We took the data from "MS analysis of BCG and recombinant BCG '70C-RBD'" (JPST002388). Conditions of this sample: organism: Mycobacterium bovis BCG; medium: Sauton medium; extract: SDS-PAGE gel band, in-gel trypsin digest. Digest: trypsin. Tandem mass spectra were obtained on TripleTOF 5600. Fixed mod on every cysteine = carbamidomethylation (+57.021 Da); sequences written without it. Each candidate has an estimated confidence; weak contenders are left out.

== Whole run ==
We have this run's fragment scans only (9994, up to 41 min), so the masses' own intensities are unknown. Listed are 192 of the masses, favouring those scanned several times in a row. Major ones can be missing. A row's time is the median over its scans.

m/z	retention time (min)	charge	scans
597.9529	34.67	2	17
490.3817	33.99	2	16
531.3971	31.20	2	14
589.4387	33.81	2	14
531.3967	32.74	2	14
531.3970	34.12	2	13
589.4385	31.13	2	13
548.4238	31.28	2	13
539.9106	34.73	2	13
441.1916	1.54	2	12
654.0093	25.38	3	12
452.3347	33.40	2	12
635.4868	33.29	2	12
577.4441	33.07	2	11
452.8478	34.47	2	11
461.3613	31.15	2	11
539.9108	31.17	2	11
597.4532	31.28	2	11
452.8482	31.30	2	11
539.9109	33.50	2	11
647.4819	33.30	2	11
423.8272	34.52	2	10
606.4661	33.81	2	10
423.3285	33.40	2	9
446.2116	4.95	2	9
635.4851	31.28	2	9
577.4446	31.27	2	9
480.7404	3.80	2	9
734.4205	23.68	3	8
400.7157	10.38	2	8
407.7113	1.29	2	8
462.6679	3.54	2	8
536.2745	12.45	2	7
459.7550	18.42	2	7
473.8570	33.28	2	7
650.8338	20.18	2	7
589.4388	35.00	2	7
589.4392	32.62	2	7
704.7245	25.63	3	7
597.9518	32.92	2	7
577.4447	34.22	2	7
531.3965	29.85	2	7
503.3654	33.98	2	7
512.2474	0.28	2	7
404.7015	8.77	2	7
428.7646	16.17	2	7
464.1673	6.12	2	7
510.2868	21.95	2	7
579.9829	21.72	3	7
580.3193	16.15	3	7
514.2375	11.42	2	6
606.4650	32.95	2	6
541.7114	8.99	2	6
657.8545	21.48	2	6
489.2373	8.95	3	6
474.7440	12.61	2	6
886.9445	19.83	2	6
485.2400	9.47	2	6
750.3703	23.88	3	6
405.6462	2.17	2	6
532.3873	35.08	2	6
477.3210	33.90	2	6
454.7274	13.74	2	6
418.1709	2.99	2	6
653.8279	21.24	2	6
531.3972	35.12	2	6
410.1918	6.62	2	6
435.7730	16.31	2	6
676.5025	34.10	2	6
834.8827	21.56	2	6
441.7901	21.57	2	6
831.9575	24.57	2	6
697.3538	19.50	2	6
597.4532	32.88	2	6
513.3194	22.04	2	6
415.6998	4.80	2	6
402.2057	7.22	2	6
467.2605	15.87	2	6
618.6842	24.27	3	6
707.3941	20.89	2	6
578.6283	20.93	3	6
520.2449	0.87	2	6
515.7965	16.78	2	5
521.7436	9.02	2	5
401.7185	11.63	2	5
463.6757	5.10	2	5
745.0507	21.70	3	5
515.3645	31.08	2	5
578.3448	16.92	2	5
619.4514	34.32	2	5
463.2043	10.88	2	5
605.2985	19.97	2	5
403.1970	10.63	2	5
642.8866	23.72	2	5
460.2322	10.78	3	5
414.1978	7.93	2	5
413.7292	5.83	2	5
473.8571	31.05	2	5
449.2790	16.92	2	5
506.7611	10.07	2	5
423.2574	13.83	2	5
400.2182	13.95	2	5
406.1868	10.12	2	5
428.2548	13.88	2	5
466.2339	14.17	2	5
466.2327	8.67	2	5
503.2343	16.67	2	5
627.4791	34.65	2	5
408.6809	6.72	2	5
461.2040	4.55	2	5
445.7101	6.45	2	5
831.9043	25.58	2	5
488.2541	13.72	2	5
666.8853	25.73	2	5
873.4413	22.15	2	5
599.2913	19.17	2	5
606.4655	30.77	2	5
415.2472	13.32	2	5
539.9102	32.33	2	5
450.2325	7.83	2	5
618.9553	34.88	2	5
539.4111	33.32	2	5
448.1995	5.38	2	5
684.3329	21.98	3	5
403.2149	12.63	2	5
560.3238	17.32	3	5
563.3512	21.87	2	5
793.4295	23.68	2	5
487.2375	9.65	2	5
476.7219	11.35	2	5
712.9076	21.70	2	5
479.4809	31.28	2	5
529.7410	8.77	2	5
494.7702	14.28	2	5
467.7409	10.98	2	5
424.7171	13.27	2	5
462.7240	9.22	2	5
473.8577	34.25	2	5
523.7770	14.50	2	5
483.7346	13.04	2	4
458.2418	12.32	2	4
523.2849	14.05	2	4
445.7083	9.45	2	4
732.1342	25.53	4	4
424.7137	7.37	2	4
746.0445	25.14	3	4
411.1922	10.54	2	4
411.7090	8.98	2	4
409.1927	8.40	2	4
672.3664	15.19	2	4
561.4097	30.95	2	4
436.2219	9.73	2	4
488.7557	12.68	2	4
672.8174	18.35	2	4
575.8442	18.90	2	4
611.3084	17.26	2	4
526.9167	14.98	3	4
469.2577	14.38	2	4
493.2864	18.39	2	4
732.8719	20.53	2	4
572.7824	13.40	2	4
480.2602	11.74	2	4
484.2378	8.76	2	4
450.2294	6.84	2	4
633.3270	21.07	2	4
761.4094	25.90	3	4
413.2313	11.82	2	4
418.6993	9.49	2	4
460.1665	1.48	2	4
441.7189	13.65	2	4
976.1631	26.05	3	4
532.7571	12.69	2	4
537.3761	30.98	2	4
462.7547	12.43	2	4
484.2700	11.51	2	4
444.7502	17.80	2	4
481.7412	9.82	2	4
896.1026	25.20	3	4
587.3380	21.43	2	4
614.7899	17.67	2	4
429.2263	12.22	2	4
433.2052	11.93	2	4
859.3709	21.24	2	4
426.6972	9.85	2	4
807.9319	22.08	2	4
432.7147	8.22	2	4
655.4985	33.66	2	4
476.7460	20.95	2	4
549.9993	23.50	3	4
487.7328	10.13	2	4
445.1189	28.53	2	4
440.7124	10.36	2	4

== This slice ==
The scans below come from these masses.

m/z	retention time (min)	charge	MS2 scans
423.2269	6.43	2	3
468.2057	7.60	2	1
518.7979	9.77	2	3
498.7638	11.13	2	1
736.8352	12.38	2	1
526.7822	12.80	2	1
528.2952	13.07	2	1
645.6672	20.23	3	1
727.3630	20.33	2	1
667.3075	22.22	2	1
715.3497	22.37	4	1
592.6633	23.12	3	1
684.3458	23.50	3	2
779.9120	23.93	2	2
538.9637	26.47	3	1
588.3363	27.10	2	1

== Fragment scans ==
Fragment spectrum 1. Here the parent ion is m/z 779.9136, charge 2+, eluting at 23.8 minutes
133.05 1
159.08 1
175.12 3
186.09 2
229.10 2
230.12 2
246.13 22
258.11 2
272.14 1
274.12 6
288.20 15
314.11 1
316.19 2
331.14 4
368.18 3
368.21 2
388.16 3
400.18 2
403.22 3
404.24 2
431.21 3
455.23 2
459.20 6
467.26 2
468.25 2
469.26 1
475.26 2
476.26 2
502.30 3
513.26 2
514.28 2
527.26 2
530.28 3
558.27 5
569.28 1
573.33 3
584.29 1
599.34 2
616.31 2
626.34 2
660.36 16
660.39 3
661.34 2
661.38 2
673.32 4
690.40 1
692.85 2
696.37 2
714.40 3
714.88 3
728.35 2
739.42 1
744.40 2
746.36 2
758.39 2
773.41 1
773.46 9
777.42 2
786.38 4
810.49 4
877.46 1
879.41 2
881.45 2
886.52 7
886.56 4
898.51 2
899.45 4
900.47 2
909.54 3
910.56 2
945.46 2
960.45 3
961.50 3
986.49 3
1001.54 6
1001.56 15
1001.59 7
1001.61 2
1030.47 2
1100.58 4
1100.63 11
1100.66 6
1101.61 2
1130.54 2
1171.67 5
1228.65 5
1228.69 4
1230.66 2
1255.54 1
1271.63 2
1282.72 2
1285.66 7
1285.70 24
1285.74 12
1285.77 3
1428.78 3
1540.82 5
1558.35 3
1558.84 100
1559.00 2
Top candidate: CIGGAVDLISAVDIR - 99%
Peak assignments: 175.12 y1, 288.20 y2, 403.22 y3, 502.30 y4, 573.33 y5, 660.36 y6, 773.46 y7, 886.52 y8, 1001.56 y9, 1100.63 y10, 1171.67 y11, 1228.69 y12, 1285.70 y13, 274.12 b2, 331.14 b3, 388.16 b4, 459.20 b5, 558.27 b6, 673.32 b7, 786.38 b8, 899.45 b9, 986.49 b10, 1271.63 b13, 881.45 b9-H2O, 133.05 a1, 246.13 a2, 431.21 a5, 530.28 a6, 758.39 a8, 1558.84 parent, 186.09 internal GGA, 661.38 y6 13C

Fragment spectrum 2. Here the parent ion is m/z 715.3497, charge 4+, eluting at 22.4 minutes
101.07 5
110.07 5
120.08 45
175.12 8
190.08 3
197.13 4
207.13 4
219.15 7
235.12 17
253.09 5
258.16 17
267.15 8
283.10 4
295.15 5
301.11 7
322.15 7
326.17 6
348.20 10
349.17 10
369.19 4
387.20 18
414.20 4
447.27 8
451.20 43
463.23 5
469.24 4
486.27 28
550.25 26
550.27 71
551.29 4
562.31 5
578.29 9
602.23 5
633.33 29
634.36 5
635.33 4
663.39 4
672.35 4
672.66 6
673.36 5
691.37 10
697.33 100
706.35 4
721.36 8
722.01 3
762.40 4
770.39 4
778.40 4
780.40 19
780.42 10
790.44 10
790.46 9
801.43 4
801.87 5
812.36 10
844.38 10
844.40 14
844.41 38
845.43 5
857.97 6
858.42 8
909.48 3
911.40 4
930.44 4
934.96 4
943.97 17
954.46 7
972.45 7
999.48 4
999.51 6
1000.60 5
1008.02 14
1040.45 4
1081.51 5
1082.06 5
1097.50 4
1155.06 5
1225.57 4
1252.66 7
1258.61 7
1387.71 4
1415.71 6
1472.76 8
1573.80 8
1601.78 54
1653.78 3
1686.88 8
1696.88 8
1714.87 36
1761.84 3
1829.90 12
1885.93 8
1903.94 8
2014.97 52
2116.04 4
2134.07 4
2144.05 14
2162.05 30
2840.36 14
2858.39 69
Top candidate: LTEPHIVPIHDYGEIN(deam)GQFFVEM(ox)R - 80% / another sequence or form - 20%
Peak assignments: 175.12 y1, 322.15 y2, 451.20 y3, 550.27 y4, 697.33 y5, 349.17 y5²⁺, 844.41 y6, 972.45 y7, 578.29 b5, 691.37 b6, 790.44 b7, 1000.60 b9, 1252.66 b11, 1415.71 b12, 1472.76 b13, 1601.78 b14, 801.43 b14²⁺, 1714.87 b15, 857.97 b15²⁺, 1829.90 b16, 943.97 b17²⁺, 2014.97 b18, 1008.02 b18²⁺, 672.35 b18³⁺, 2162.05 b19, 1081.51 b19²⁺, 721.36 b19³⁺, 1155.06 b20²⁺, 770.39 b20³⁺, 258.16 y2-CH4SO, 387.20 y3-CH4SO, 486.27 y4-CH4SO, 633.33 y5-CH4SO, 780.40 y6-CH4SO, 414.20 y6-NH3²⁺, 954.46 y7-H2O, 197.13 b2-H2O, 326.17 b3-H2O, 673.36 b6-H2O, 1696.88 b15-H2O, 934.96 b17-H2O²⁺, 999.48 b18-NH3²⁺, 2144.05 b19-H2O, 1573.80 a14, 1686.88 a15, 2134.07 a19, 2858.39 parent, 207.13 internal PH-CO, 235.12 internal PH, 253.09 internal HD, 267.15 internal FF-CO, 295.15 internal FF, 301.11 internal N(deam)GQ, 348.20 internal PHI, 447.27 internal PHIV, 463.23 internal PIHD, 101.07 immonium Q, 110.07 immonium H, 120.08 immonium F

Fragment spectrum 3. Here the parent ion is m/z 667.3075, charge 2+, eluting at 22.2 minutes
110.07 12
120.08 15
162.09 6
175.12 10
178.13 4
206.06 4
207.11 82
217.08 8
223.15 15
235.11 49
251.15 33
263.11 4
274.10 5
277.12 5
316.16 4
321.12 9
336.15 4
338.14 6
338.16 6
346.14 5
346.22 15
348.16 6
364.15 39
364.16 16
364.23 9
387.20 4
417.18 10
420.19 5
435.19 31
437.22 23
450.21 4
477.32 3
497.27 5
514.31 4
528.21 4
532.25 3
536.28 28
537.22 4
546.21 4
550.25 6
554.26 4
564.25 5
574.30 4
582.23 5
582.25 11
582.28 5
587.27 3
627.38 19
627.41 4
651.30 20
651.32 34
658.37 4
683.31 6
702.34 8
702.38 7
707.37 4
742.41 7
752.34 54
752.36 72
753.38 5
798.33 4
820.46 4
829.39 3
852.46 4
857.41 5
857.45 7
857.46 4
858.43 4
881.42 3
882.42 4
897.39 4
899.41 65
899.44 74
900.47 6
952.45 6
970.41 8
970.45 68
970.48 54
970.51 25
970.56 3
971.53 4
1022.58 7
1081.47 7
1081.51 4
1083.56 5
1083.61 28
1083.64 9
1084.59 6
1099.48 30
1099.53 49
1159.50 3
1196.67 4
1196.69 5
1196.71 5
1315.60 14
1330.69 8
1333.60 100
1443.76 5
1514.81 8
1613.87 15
Top candidate: SFEAFTDVVM(diox)R - 90%
Peak assignments: 175.12 y1, 338.14 y2, 437.22 y3, 536.28 y4, 651.32 y5, 752.36 y6, 899.44 y7, 450.21 y7²⁺, 970.45 y8, 1099.53 y9, 550.25 y9²⁺, 235.11 b2, 364.15 b3, 435.19 b4, 582.25 b5, 683.31 b6, 798.33 b7, 897.39 b8, 1159.50 b10, 321.12 y2-NH3, 420.19 y3-NH3, 881.42 y7-H2O, 882.42 y7-NH3, 952.45 y8-H2O, 1081.51 y9-H2O, 346.14 b3-H2O, 417.18 b4-H2O, 564.25 b5-H2O, 207.11 a2, 336.15 a3, 554.26 a5, 1333.60 parent, 217.08 internal TD, 263.11 internal VM(diox), 277.12 internal FE, 348.16 internal FEA, 120.08 immonium F, 753.38 y6 13C

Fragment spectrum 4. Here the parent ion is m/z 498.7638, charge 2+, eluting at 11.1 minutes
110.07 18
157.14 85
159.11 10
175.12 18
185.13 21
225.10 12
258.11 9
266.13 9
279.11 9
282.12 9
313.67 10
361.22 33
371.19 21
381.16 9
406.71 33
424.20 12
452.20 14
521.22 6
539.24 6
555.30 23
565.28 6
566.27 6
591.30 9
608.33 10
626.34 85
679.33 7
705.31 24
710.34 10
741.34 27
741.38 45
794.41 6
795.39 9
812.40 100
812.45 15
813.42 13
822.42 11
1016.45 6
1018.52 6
Top candidate: AIADAGHSVR - 99%
Peak assignments: 175.12 y1, 361.22 y3, 555.30 y5, 626.34 y6, 313.67 y6²⁺, 741.38 y7, 812.40 y8, 406.71 y8²⁺, 185.13 b2, 371.19 b4, 822.42 b9, 608.33 y6-H2O, 794.41 y8-H2O, 795.39 y8-NH3, 705.31 b8-H2O, 157.14 a2, 225.10 internal HS, 266.13 internal AGH, 282.12 internal GHS, 381.16 internal DAGH, 110.07 immonium H

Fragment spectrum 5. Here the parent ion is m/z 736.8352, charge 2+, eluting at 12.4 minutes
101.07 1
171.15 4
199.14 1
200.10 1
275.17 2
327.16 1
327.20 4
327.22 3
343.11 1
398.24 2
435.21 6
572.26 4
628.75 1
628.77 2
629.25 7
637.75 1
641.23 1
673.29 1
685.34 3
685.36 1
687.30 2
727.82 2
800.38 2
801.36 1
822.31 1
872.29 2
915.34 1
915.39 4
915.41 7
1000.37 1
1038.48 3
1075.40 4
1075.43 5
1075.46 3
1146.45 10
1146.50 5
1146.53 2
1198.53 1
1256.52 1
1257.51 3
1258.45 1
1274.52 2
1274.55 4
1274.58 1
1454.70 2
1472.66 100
Top candidate: VVQACN(deam)DLHCAGK - 99%
Peak assignments: 275.17 y3, 435.21 y4, 572.26 y5, 685.34 y6, 800.38 y7, 915.39 y8, 1075.43 y9, 1146.45 y10, 1274.52 y11, 637.75 y11²⁺, 687.30 y12²⁺, 199.14 b2, 327.20 b3, 398.24 b4, 673.29 b6, 1038.48 b9, 1198.53 b10, 1256.52 y11-H2O, 1257.51 y11-NH3, 628.77 y11-H2O²⁺, 629.25 y11-NH3²⁺, 171.15 a2, 727.82 parent-H2O²⁺, 1472.66 parent, 101.07 immonium Q

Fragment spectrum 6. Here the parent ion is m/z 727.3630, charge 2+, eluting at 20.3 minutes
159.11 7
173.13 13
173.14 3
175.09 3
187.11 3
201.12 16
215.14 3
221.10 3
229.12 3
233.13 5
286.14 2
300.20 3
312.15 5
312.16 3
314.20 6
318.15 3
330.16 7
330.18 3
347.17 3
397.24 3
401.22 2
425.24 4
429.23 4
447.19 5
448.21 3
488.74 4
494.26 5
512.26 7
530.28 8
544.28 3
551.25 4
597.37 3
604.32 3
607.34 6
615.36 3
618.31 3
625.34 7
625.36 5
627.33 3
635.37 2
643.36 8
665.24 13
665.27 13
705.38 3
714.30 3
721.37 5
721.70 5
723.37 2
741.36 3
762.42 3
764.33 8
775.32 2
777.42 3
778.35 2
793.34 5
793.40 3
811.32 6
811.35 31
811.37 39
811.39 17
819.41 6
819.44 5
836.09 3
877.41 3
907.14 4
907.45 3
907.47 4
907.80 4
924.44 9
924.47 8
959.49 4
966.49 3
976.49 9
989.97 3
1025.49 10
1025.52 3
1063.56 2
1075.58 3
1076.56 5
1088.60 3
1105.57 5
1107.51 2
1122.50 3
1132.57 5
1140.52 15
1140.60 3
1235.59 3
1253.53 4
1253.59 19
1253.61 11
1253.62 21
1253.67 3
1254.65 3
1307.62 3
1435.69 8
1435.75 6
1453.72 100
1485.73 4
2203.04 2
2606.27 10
Top candidate: TVLDTLPYGEW(diox)K - 90%
Peak assignments: 551.25 y4, 714.30 y5, 811.37 y6, 924.44 y7, 1025.49 y8, 1140.52 y9, 1253.61 y10, 201.12 b2, 314.20 b3, 429.23 b4, 530.28 b5, 643.36 b6, 1307.62 b11, 347.17 y2-H2O, 793.34 y6-H2O, 907.45 y7-NH3, 1122.50 y9-H2O, 1235.59 y10-H2O, 618.31 y10-H2O²⁺, 512.26 b5-H2O, 625.36 b6-H2O, 173.13 a2, 615.36 a6, 1453.72 parent, 447.19 internal PYGE

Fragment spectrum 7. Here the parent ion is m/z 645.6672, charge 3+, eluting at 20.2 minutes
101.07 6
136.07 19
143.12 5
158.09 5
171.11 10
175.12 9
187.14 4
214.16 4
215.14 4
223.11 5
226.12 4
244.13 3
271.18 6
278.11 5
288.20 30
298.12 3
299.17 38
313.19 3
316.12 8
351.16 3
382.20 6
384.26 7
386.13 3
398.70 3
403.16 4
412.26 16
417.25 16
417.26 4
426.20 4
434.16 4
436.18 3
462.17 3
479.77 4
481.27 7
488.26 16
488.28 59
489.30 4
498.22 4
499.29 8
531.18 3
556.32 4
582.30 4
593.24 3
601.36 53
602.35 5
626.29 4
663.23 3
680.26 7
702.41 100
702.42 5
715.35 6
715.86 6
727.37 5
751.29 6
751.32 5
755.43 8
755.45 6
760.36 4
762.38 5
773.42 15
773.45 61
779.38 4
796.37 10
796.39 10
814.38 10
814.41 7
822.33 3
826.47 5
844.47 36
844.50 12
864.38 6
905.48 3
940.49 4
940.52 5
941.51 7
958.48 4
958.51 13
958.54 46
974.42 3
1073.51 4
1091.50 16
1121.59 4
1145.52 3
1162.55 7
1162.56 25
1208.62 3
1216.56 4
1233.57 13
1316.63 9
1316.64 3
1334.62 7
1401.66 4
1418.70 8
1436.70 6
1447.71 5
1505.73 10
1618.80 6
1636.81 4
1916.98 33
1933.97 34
Top candidate: VAQLSGGNSYNAATLAELR - 99%
Peak assignments: 175.12 y1, 288.20 y2, 417.25 y3, 488.28 y4, 601.36 y5, 702.41 y6, 773.45 y7, 844.47 y8, 958.54 y9, 479.77 y9²⁺, 1121.59 y10, 1208.62 y11, 1436.70 y14, 762.38 y15²⁺, 1636.81 y16, 171.11 b2, 299.17 b3, 412.26 b4, 499.29 b5, 556.32 b6, 727.37 b8, 814.41 b9, 1091.50 b11, 1162.55 b12, 1233.57 b13, 1334.62 b14, 1447.71 b15, 158.09 y1-NH3, 755.45 y7-H2O, 826.47 y8-H2O, 940.52 y9-H2O, 941.51 y9-NH3, 1418.70 y14-H2O, 1505.73 y15-H2O, 1618.80 y16-H2O, 481.27 b5-H2O, 796.39 b9-H2O, 1073.51 b11-H2O, 1145.52 b12-NH3, 1216.56 b13-NH3, 1316.63 b14-H2O, 143.12 a2, 271.18 a3, 384.26 a4, 187.14 internal TL-CO, 215.14 internal TL, 226.12 internal AAT-H2O, 244.13 internal AAT, 278.11 internal YN, 313.19 internal AQL, 316.12 internal SGGN, 436.18 internal SYNA, 101.07 immonium Q, 136.07 immonium Y

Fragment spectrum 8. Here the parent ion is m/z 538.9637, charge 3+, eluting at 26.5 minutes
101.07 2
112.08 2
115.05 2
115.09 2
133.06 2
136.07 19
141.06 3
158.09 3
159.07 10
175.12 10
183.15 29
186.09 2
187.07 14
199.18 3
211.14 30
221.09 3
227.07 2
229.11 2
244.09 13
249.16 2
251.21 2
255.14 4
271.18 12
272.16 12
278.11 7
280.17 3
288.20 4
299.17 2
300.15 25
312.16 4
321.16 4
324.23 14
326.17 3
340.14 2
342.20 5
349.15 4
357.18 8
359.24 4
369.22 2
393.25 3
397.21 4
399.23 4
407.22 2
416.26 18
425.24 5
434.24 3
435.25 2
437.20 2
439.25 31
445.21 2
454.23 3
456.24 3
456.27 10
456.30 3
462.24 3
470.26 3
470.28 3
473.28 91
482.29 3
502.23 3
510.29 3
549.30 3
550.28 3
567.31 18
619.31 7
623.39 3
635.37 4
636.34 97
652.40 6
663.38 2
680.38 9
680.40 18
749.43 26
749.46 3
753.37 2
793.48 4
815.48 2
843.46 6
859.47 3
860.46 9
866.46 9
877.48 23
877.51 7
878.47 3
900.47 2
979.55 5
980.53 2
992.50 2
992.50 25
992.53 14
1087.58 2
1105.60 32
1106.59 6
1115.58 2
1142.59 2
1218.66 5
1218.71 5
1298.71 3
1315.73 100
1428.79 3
Top candidate: DAIPLLDQLYGGALR - 99%
Peak assignments: 175.12 y1, 288.20 y2, 359.24 y3, 416.26 y4, 473.28 y5, 636.34 y6, 749.43 y7, 877.48 y8, 439.25 y8²⁺, 992.50 y9, 1105.60 y10, 1218.66 y11, 1315.73 y12, 1428.79 y13, 187.07 b2, 300.15 b3, 397.21 b4, 510.29 b5, 623.39 b6, 866.46 b8, 979.55 b9, 1142.59 b10, 158.09 y1-NH3, 271.18 y2-NH3, 342.20 y3-NH3, 399.23 y4-NH3, 456.24 y5-NH3, 619.31 y6-NH3, 860.46 y8-NH3, 1087.58 y10-H2O, 1298.71 y12-NH3, 159.07 a2, 272.16 a3, 482.29 a5, 115.05 internal GG, 183.15 internal IP-CO, 186.09 internal GGA, 211.14 internal IP, 221.09 internal YG, 229.11 internal LD, 244.09 internal DQ, 278.11 internal YGG, 299.17 internal GGAL, 324.23 internal IPL, 349.15 internal YGGA, 357.18 internal LDQ, 470.26 internal LLDQ, 567.31 internal PLLDQ, 680.40 internal PLLDQL, 101.07 immonium Q, 112.08 immonium R-NH3, 136.07 immonium Y, 1106.59 y10 13C

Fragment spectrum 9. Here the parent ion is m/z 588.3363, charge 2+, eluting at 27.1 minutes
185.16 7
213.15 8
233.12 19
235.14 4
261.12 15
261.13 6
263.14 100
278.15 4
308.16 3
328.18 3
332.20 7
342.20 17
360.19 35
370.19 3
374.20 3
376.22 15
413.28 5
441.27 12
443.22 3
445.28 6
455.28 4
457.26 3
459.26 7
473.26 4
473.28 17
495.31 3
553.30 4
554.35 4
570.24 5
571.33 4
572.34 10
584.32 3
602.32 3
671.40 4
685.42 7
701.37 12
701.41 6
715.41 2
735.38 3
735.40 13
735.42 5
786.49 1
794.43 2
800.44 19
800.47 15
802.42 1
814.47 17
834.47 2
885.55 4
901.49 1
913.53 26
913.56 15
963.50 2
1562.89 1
Top candidate: VIEVPYVLPF - 99%
Peak assignments: 263.14 y2, 376.22 y3, 735.40 y6, 834.47 y7, 963.50 y8, 213.15 b2, 342.20 b3, 441.27 b4, 701.37 b6, 800.47 b7, 913.53 b8, 185.16 a2, 233.12 internal PY-CO, 261.12 internal PY, 360.19 internal VPY, 459.26 internal VPYV

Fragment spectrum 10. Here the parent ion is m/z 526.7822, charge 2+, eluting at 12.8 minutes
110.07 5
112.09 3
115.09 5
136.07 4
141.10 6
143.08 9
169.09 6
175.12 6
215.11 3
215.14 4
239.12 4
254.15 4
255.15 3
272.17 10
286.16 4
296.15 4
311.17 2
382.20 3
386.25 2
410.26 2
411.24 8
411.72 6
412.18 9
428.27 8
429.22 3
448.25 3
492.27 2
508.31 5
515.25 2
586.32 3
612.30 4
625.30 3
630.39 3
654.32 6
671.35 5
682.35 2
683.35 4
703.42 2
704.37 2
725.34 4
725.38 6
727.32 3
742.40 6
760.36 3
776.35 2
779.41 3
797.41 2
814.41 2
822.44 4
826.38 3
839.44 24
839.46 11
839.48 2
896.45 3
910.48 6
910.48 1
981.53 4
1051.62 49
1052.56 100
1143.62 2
Top candidate: AAAPAGADRPR - 99%
Peak assignments: 175.12 y1, 272.17 y2, 428.27 y3, 671.35 y6, 742.40 y7, 839.44 y8, 910.48 y9, 981.53 y10, 143.08 b2, 311.17 b4, 382.20 b5, 625.30 b8, 255.15 y2-NH3, 410.26 y3-H2O, 411.24 y3-NH3, 654.32 y6-NH3, 725.38 y7-NH3, 822.44 y8-NH3, 411.72 y8-NH3²⁺, 492.27 b7-H2O, 115.09 a2, 1052.56 parent, 412.18 internal PAGAD, 112.09 immonium R-NH3

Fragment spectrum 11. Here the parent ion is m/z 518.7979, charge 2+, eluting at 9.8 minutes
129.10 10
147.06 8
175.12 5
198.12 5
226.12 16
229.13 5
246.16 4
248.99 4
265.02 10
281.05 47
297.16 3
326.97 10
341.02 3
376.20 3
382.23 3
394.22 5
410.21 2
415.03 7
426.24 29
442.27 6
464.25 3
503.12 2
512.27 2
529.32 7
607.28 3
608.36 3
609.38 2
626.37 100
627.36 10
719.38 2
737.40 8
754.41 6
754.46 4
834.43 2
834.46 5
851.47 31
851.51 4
Top candidate: GKPQPSPVAR - 99%
Peak assignments: 175.12 y1, 246.16 y2, 442.27 y4, 529.32 y5, 626.37 y6, 754.41 y7, 851.47 y8, 426.24 y8²⁺, 229.13 y2-NH3, 512.27 y5-NH3, 608.36 y6-H2O, 737.40 y7-NH3, 834.43 y8-NH3, 394.22 b4-NH3, 198.12 internal PQ-CO, 226.12 internal PQ, 410.21 internal PQPS, 627.36 y6 13C

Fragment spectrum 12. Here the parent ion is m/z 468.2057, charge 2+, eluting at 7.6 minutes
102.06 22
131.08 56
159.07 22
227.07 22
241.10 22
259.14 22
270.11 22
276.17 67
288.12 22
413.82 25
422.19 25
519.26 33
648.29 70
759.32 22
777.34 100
Top candidate: SAEEQDTR - 99%
Peak assignments: 276.17 y2, 519.26 y4, 648.29 y5, 777.34 y6, 159.07 b2, 288.12 b3, 259.14 y2-NH3, 759.32 y6-H2O, 270.11 b3-H2O, 131.08 a2, 102.06 immonium E

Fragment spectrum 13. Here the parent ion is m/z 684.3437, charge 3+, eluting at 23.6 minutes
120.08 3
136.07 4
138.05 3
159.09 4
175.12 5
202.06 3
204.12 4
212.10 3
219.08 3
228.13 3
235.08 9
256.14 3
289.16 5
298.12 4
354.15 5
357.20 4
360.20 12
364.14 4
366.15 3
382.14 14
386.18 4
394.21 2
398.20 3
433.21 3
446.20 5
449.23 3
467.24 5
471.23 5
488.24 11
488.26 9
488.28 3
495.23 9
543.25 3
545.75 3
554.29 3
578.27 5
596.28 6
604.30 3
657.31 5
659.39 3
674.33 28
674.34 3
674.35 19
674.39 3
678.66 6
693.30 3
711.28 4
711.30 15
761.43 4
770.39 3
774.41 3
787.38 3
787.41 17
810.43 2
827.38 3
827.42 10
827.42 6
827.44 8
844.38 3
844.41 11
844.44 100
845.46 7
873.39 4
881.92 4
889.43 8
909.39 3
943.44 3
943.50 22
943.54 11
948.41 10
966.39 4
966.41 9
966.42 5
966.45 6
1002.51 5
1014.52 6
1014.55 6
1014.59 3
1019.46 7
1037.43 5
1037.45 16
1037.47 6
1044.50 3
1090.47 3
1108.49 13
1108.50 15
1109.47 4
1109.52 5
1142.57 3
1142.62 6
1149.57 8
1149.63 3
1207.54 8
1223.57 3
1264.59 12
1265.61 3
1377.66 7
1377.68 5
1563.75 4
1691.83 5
Top candidate: M(ox)SFITDPTGAAVGLWQANR - 90%
Peak assignments: 175.12 y1, 289.16 y2, 360.20 y3, 488.26 y4, 674.34 y5, 787.41 y6, 394.21 y6²⁺, 844.44 y7, 943.50 y8, 1014.55 y9, 1142.62 y11, 235.08 b2, 382.14 b3, 495.23 b4, 596.28 b5, 711.30 b6, 909.39 b8, 966.42 b9, 1037.47 b10, 1108.50 b11, 1207.54 b12, 1264.59 b13, 1377.68 b14, 1563.75 b15, 1691.83 b16, 471.23 y4-NH3, 657.31 y5-NH3, 770.39 y6-NH3, 827.42 y7-NH3, 364.14 b3-H2O, 578.27 b5-H2O, 693.30 b6-H2O, 948.41 b9-H2O, 1019.46 b10-H2O, 1044.50 b11-CH4SO, 1090.47 b11-H2O, 354.15 a3, 467.24 a4, 678.66 parent-NH3³⁺, 386.18 internal WQA, 398.20 internal PTGAA, 120.08 immonium F, 159.09 immonium W

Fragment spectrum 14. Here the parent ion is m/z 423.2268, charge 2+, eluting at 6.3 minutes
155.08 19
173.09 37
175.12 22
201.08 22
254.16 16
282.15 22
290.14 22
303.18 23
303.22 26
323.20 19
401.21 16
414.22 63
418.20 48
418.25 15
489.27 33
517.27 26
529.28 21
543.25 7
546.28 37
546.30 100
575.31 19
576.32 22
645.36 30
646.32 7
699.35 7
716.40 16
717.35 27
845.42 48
Top candidate: EAVGADRK - 99%
Peak assignments: 303.22 y2, 418.25 y3, 489.27 y4, 546.30 y5, 645.36 y6, 323.20 y6²⁺, 716.40 y7, 201.08 b2, 543.25 b6, 699.35 b7, 401.21 y3-NH3, 529.28 y5-NH3, 282.15 b3-H2O, 173.09 a2, 414.22 parent-H2O²⁺

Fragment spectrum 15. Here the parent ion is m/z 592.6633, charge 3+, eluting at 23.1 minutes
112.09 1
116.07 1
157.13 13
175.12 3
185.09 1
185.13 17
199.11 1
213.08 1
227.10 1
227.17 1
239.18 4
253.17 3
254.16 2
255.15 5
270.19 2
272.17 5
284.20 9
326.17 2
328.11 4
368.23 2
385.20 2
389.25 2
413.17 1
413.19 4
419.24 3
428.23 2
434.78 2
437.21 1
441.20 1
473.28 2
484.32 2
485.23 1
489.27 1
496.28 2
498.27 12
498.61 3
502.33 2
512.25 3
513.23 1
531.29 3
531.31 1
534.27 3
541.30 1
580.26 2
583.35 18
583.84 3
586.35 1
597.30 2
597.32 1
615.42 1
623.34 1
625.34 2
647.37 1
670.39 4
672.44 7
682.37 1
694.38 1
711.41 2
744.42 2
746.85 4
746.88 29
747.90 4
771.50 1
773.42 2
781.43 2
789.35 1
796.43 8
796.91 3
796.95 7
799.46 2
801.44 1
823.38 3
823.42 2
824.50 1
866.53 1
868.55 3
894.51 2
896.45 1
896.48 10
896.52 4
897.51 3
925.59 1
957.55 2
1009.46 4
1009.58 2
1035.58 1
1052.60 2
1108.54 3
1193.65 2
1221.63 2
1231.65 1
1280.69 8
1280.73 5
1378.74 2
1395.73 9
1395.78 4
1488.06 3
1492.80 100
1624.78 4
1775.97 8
Top candidate: ALVPDDLRPEWVLPR - 99%
Peak assignments: 175.12 y1, 272.17 y2, 484.32 y4, 670.39 y5, 799.46 y6, 896.48 y7, 1052.60 y8, 583.35 y9²⁺, 1280.69 y10, 1395.73 y11, 1492.80 y12, 746.88 y12²⁺, 498.27 y12³⁺, 796.43 y13²⁺, 531.29 y13³⁺, 185.13 b2, 284.20 b3, 496.28 b5, 489.27 b9²⁺, 801.44 b14²⁺, 254.16 y2-H2O, 255.15 y2-NH3, 368.23 y3-NH3, 781.43 y6-H2O, 1035.58 y8-NH3, 1378.74 y11-NH3, 744.42 b13-NH3²⁺, 157.13 a2, 1775.97 parent, 185.09 internal PD-CO, 199.11 internal PE-CO, 213.08 internal PD, 227.10 internal PE, 270.19 internal LR, 328.11 internal PDD, 441.20 internal PDDL, 512.25 internal PEWV, 597.30 internal PDDLR, 112.09 immonium R-NH3

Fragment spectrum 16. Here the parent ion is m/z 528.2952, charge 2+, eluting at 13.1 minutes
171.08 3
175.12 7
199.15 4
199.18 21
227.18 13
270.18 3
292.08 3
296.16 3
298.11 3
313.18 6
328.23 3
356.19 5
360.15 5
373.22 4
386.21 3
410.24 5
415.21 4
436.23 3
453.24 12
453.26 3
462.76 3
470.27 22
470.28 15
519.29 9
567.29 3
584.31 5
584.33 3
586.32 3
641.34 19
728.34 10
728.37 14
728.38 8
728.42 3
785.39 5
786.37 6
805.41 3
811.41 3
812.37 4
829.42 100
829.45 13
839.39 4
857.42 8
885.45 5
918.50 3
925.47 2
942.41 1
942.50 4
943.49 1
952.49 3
Top candidate: LITSGNPPTR - 99%
Peak assignments: 175.12 y1, 373.22 y3, 470.27 y4, 584.31 y5, 641.34 y6, 728.37 y7, 829.42 y8, 415.21 y8²⁺, 942.50 y9, 227.18 b2, 328.23 b3, 586.32 b6, 356.19 y3-NH3, 453.24 y4-NH3, 567.29 y5-NH3, 811.41 y8-H2O, 812.37 y8-NH3, 925.47 y9-NH3, 199.18 a2, 519.29 parent-H2O²⁺, 296.16 internal PPT, 360.15 internal TSGN

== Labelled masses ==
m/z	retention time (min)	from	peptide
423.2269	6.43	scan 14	EAVGADRK
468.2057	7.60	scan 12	SAEEQDTR
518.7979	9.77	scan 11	GKPQPSPVAR
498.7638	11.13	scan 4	AIADAGHSVR
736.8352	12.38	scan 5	VVQACN(deam)DLHCAGK
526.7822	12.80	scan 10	AAAPAGADRPR
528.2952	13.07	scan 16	LITSGNPPTR
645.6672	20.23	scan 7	VAQLSGGNSYNAATLAELR
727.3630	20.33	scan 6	TVLDTLPYGEW(diox)K
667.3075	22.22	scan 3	SFEAFTDVVM(diox)R
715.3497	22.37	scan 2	LTEPHIVPIHDYGEIN(deam)GQFFVEM(ox)R (uncertain)
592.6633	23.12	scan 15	ALVPDDLRPEWVLPR
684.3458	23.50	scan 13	M(ox)SFITDPTGAAVGLWQANR
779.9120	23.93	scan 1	CIGGAVDLISAVDIR
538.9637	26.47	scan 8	DAIPLLDQLYGGALR
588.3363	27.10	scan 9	VIEVPYVLPF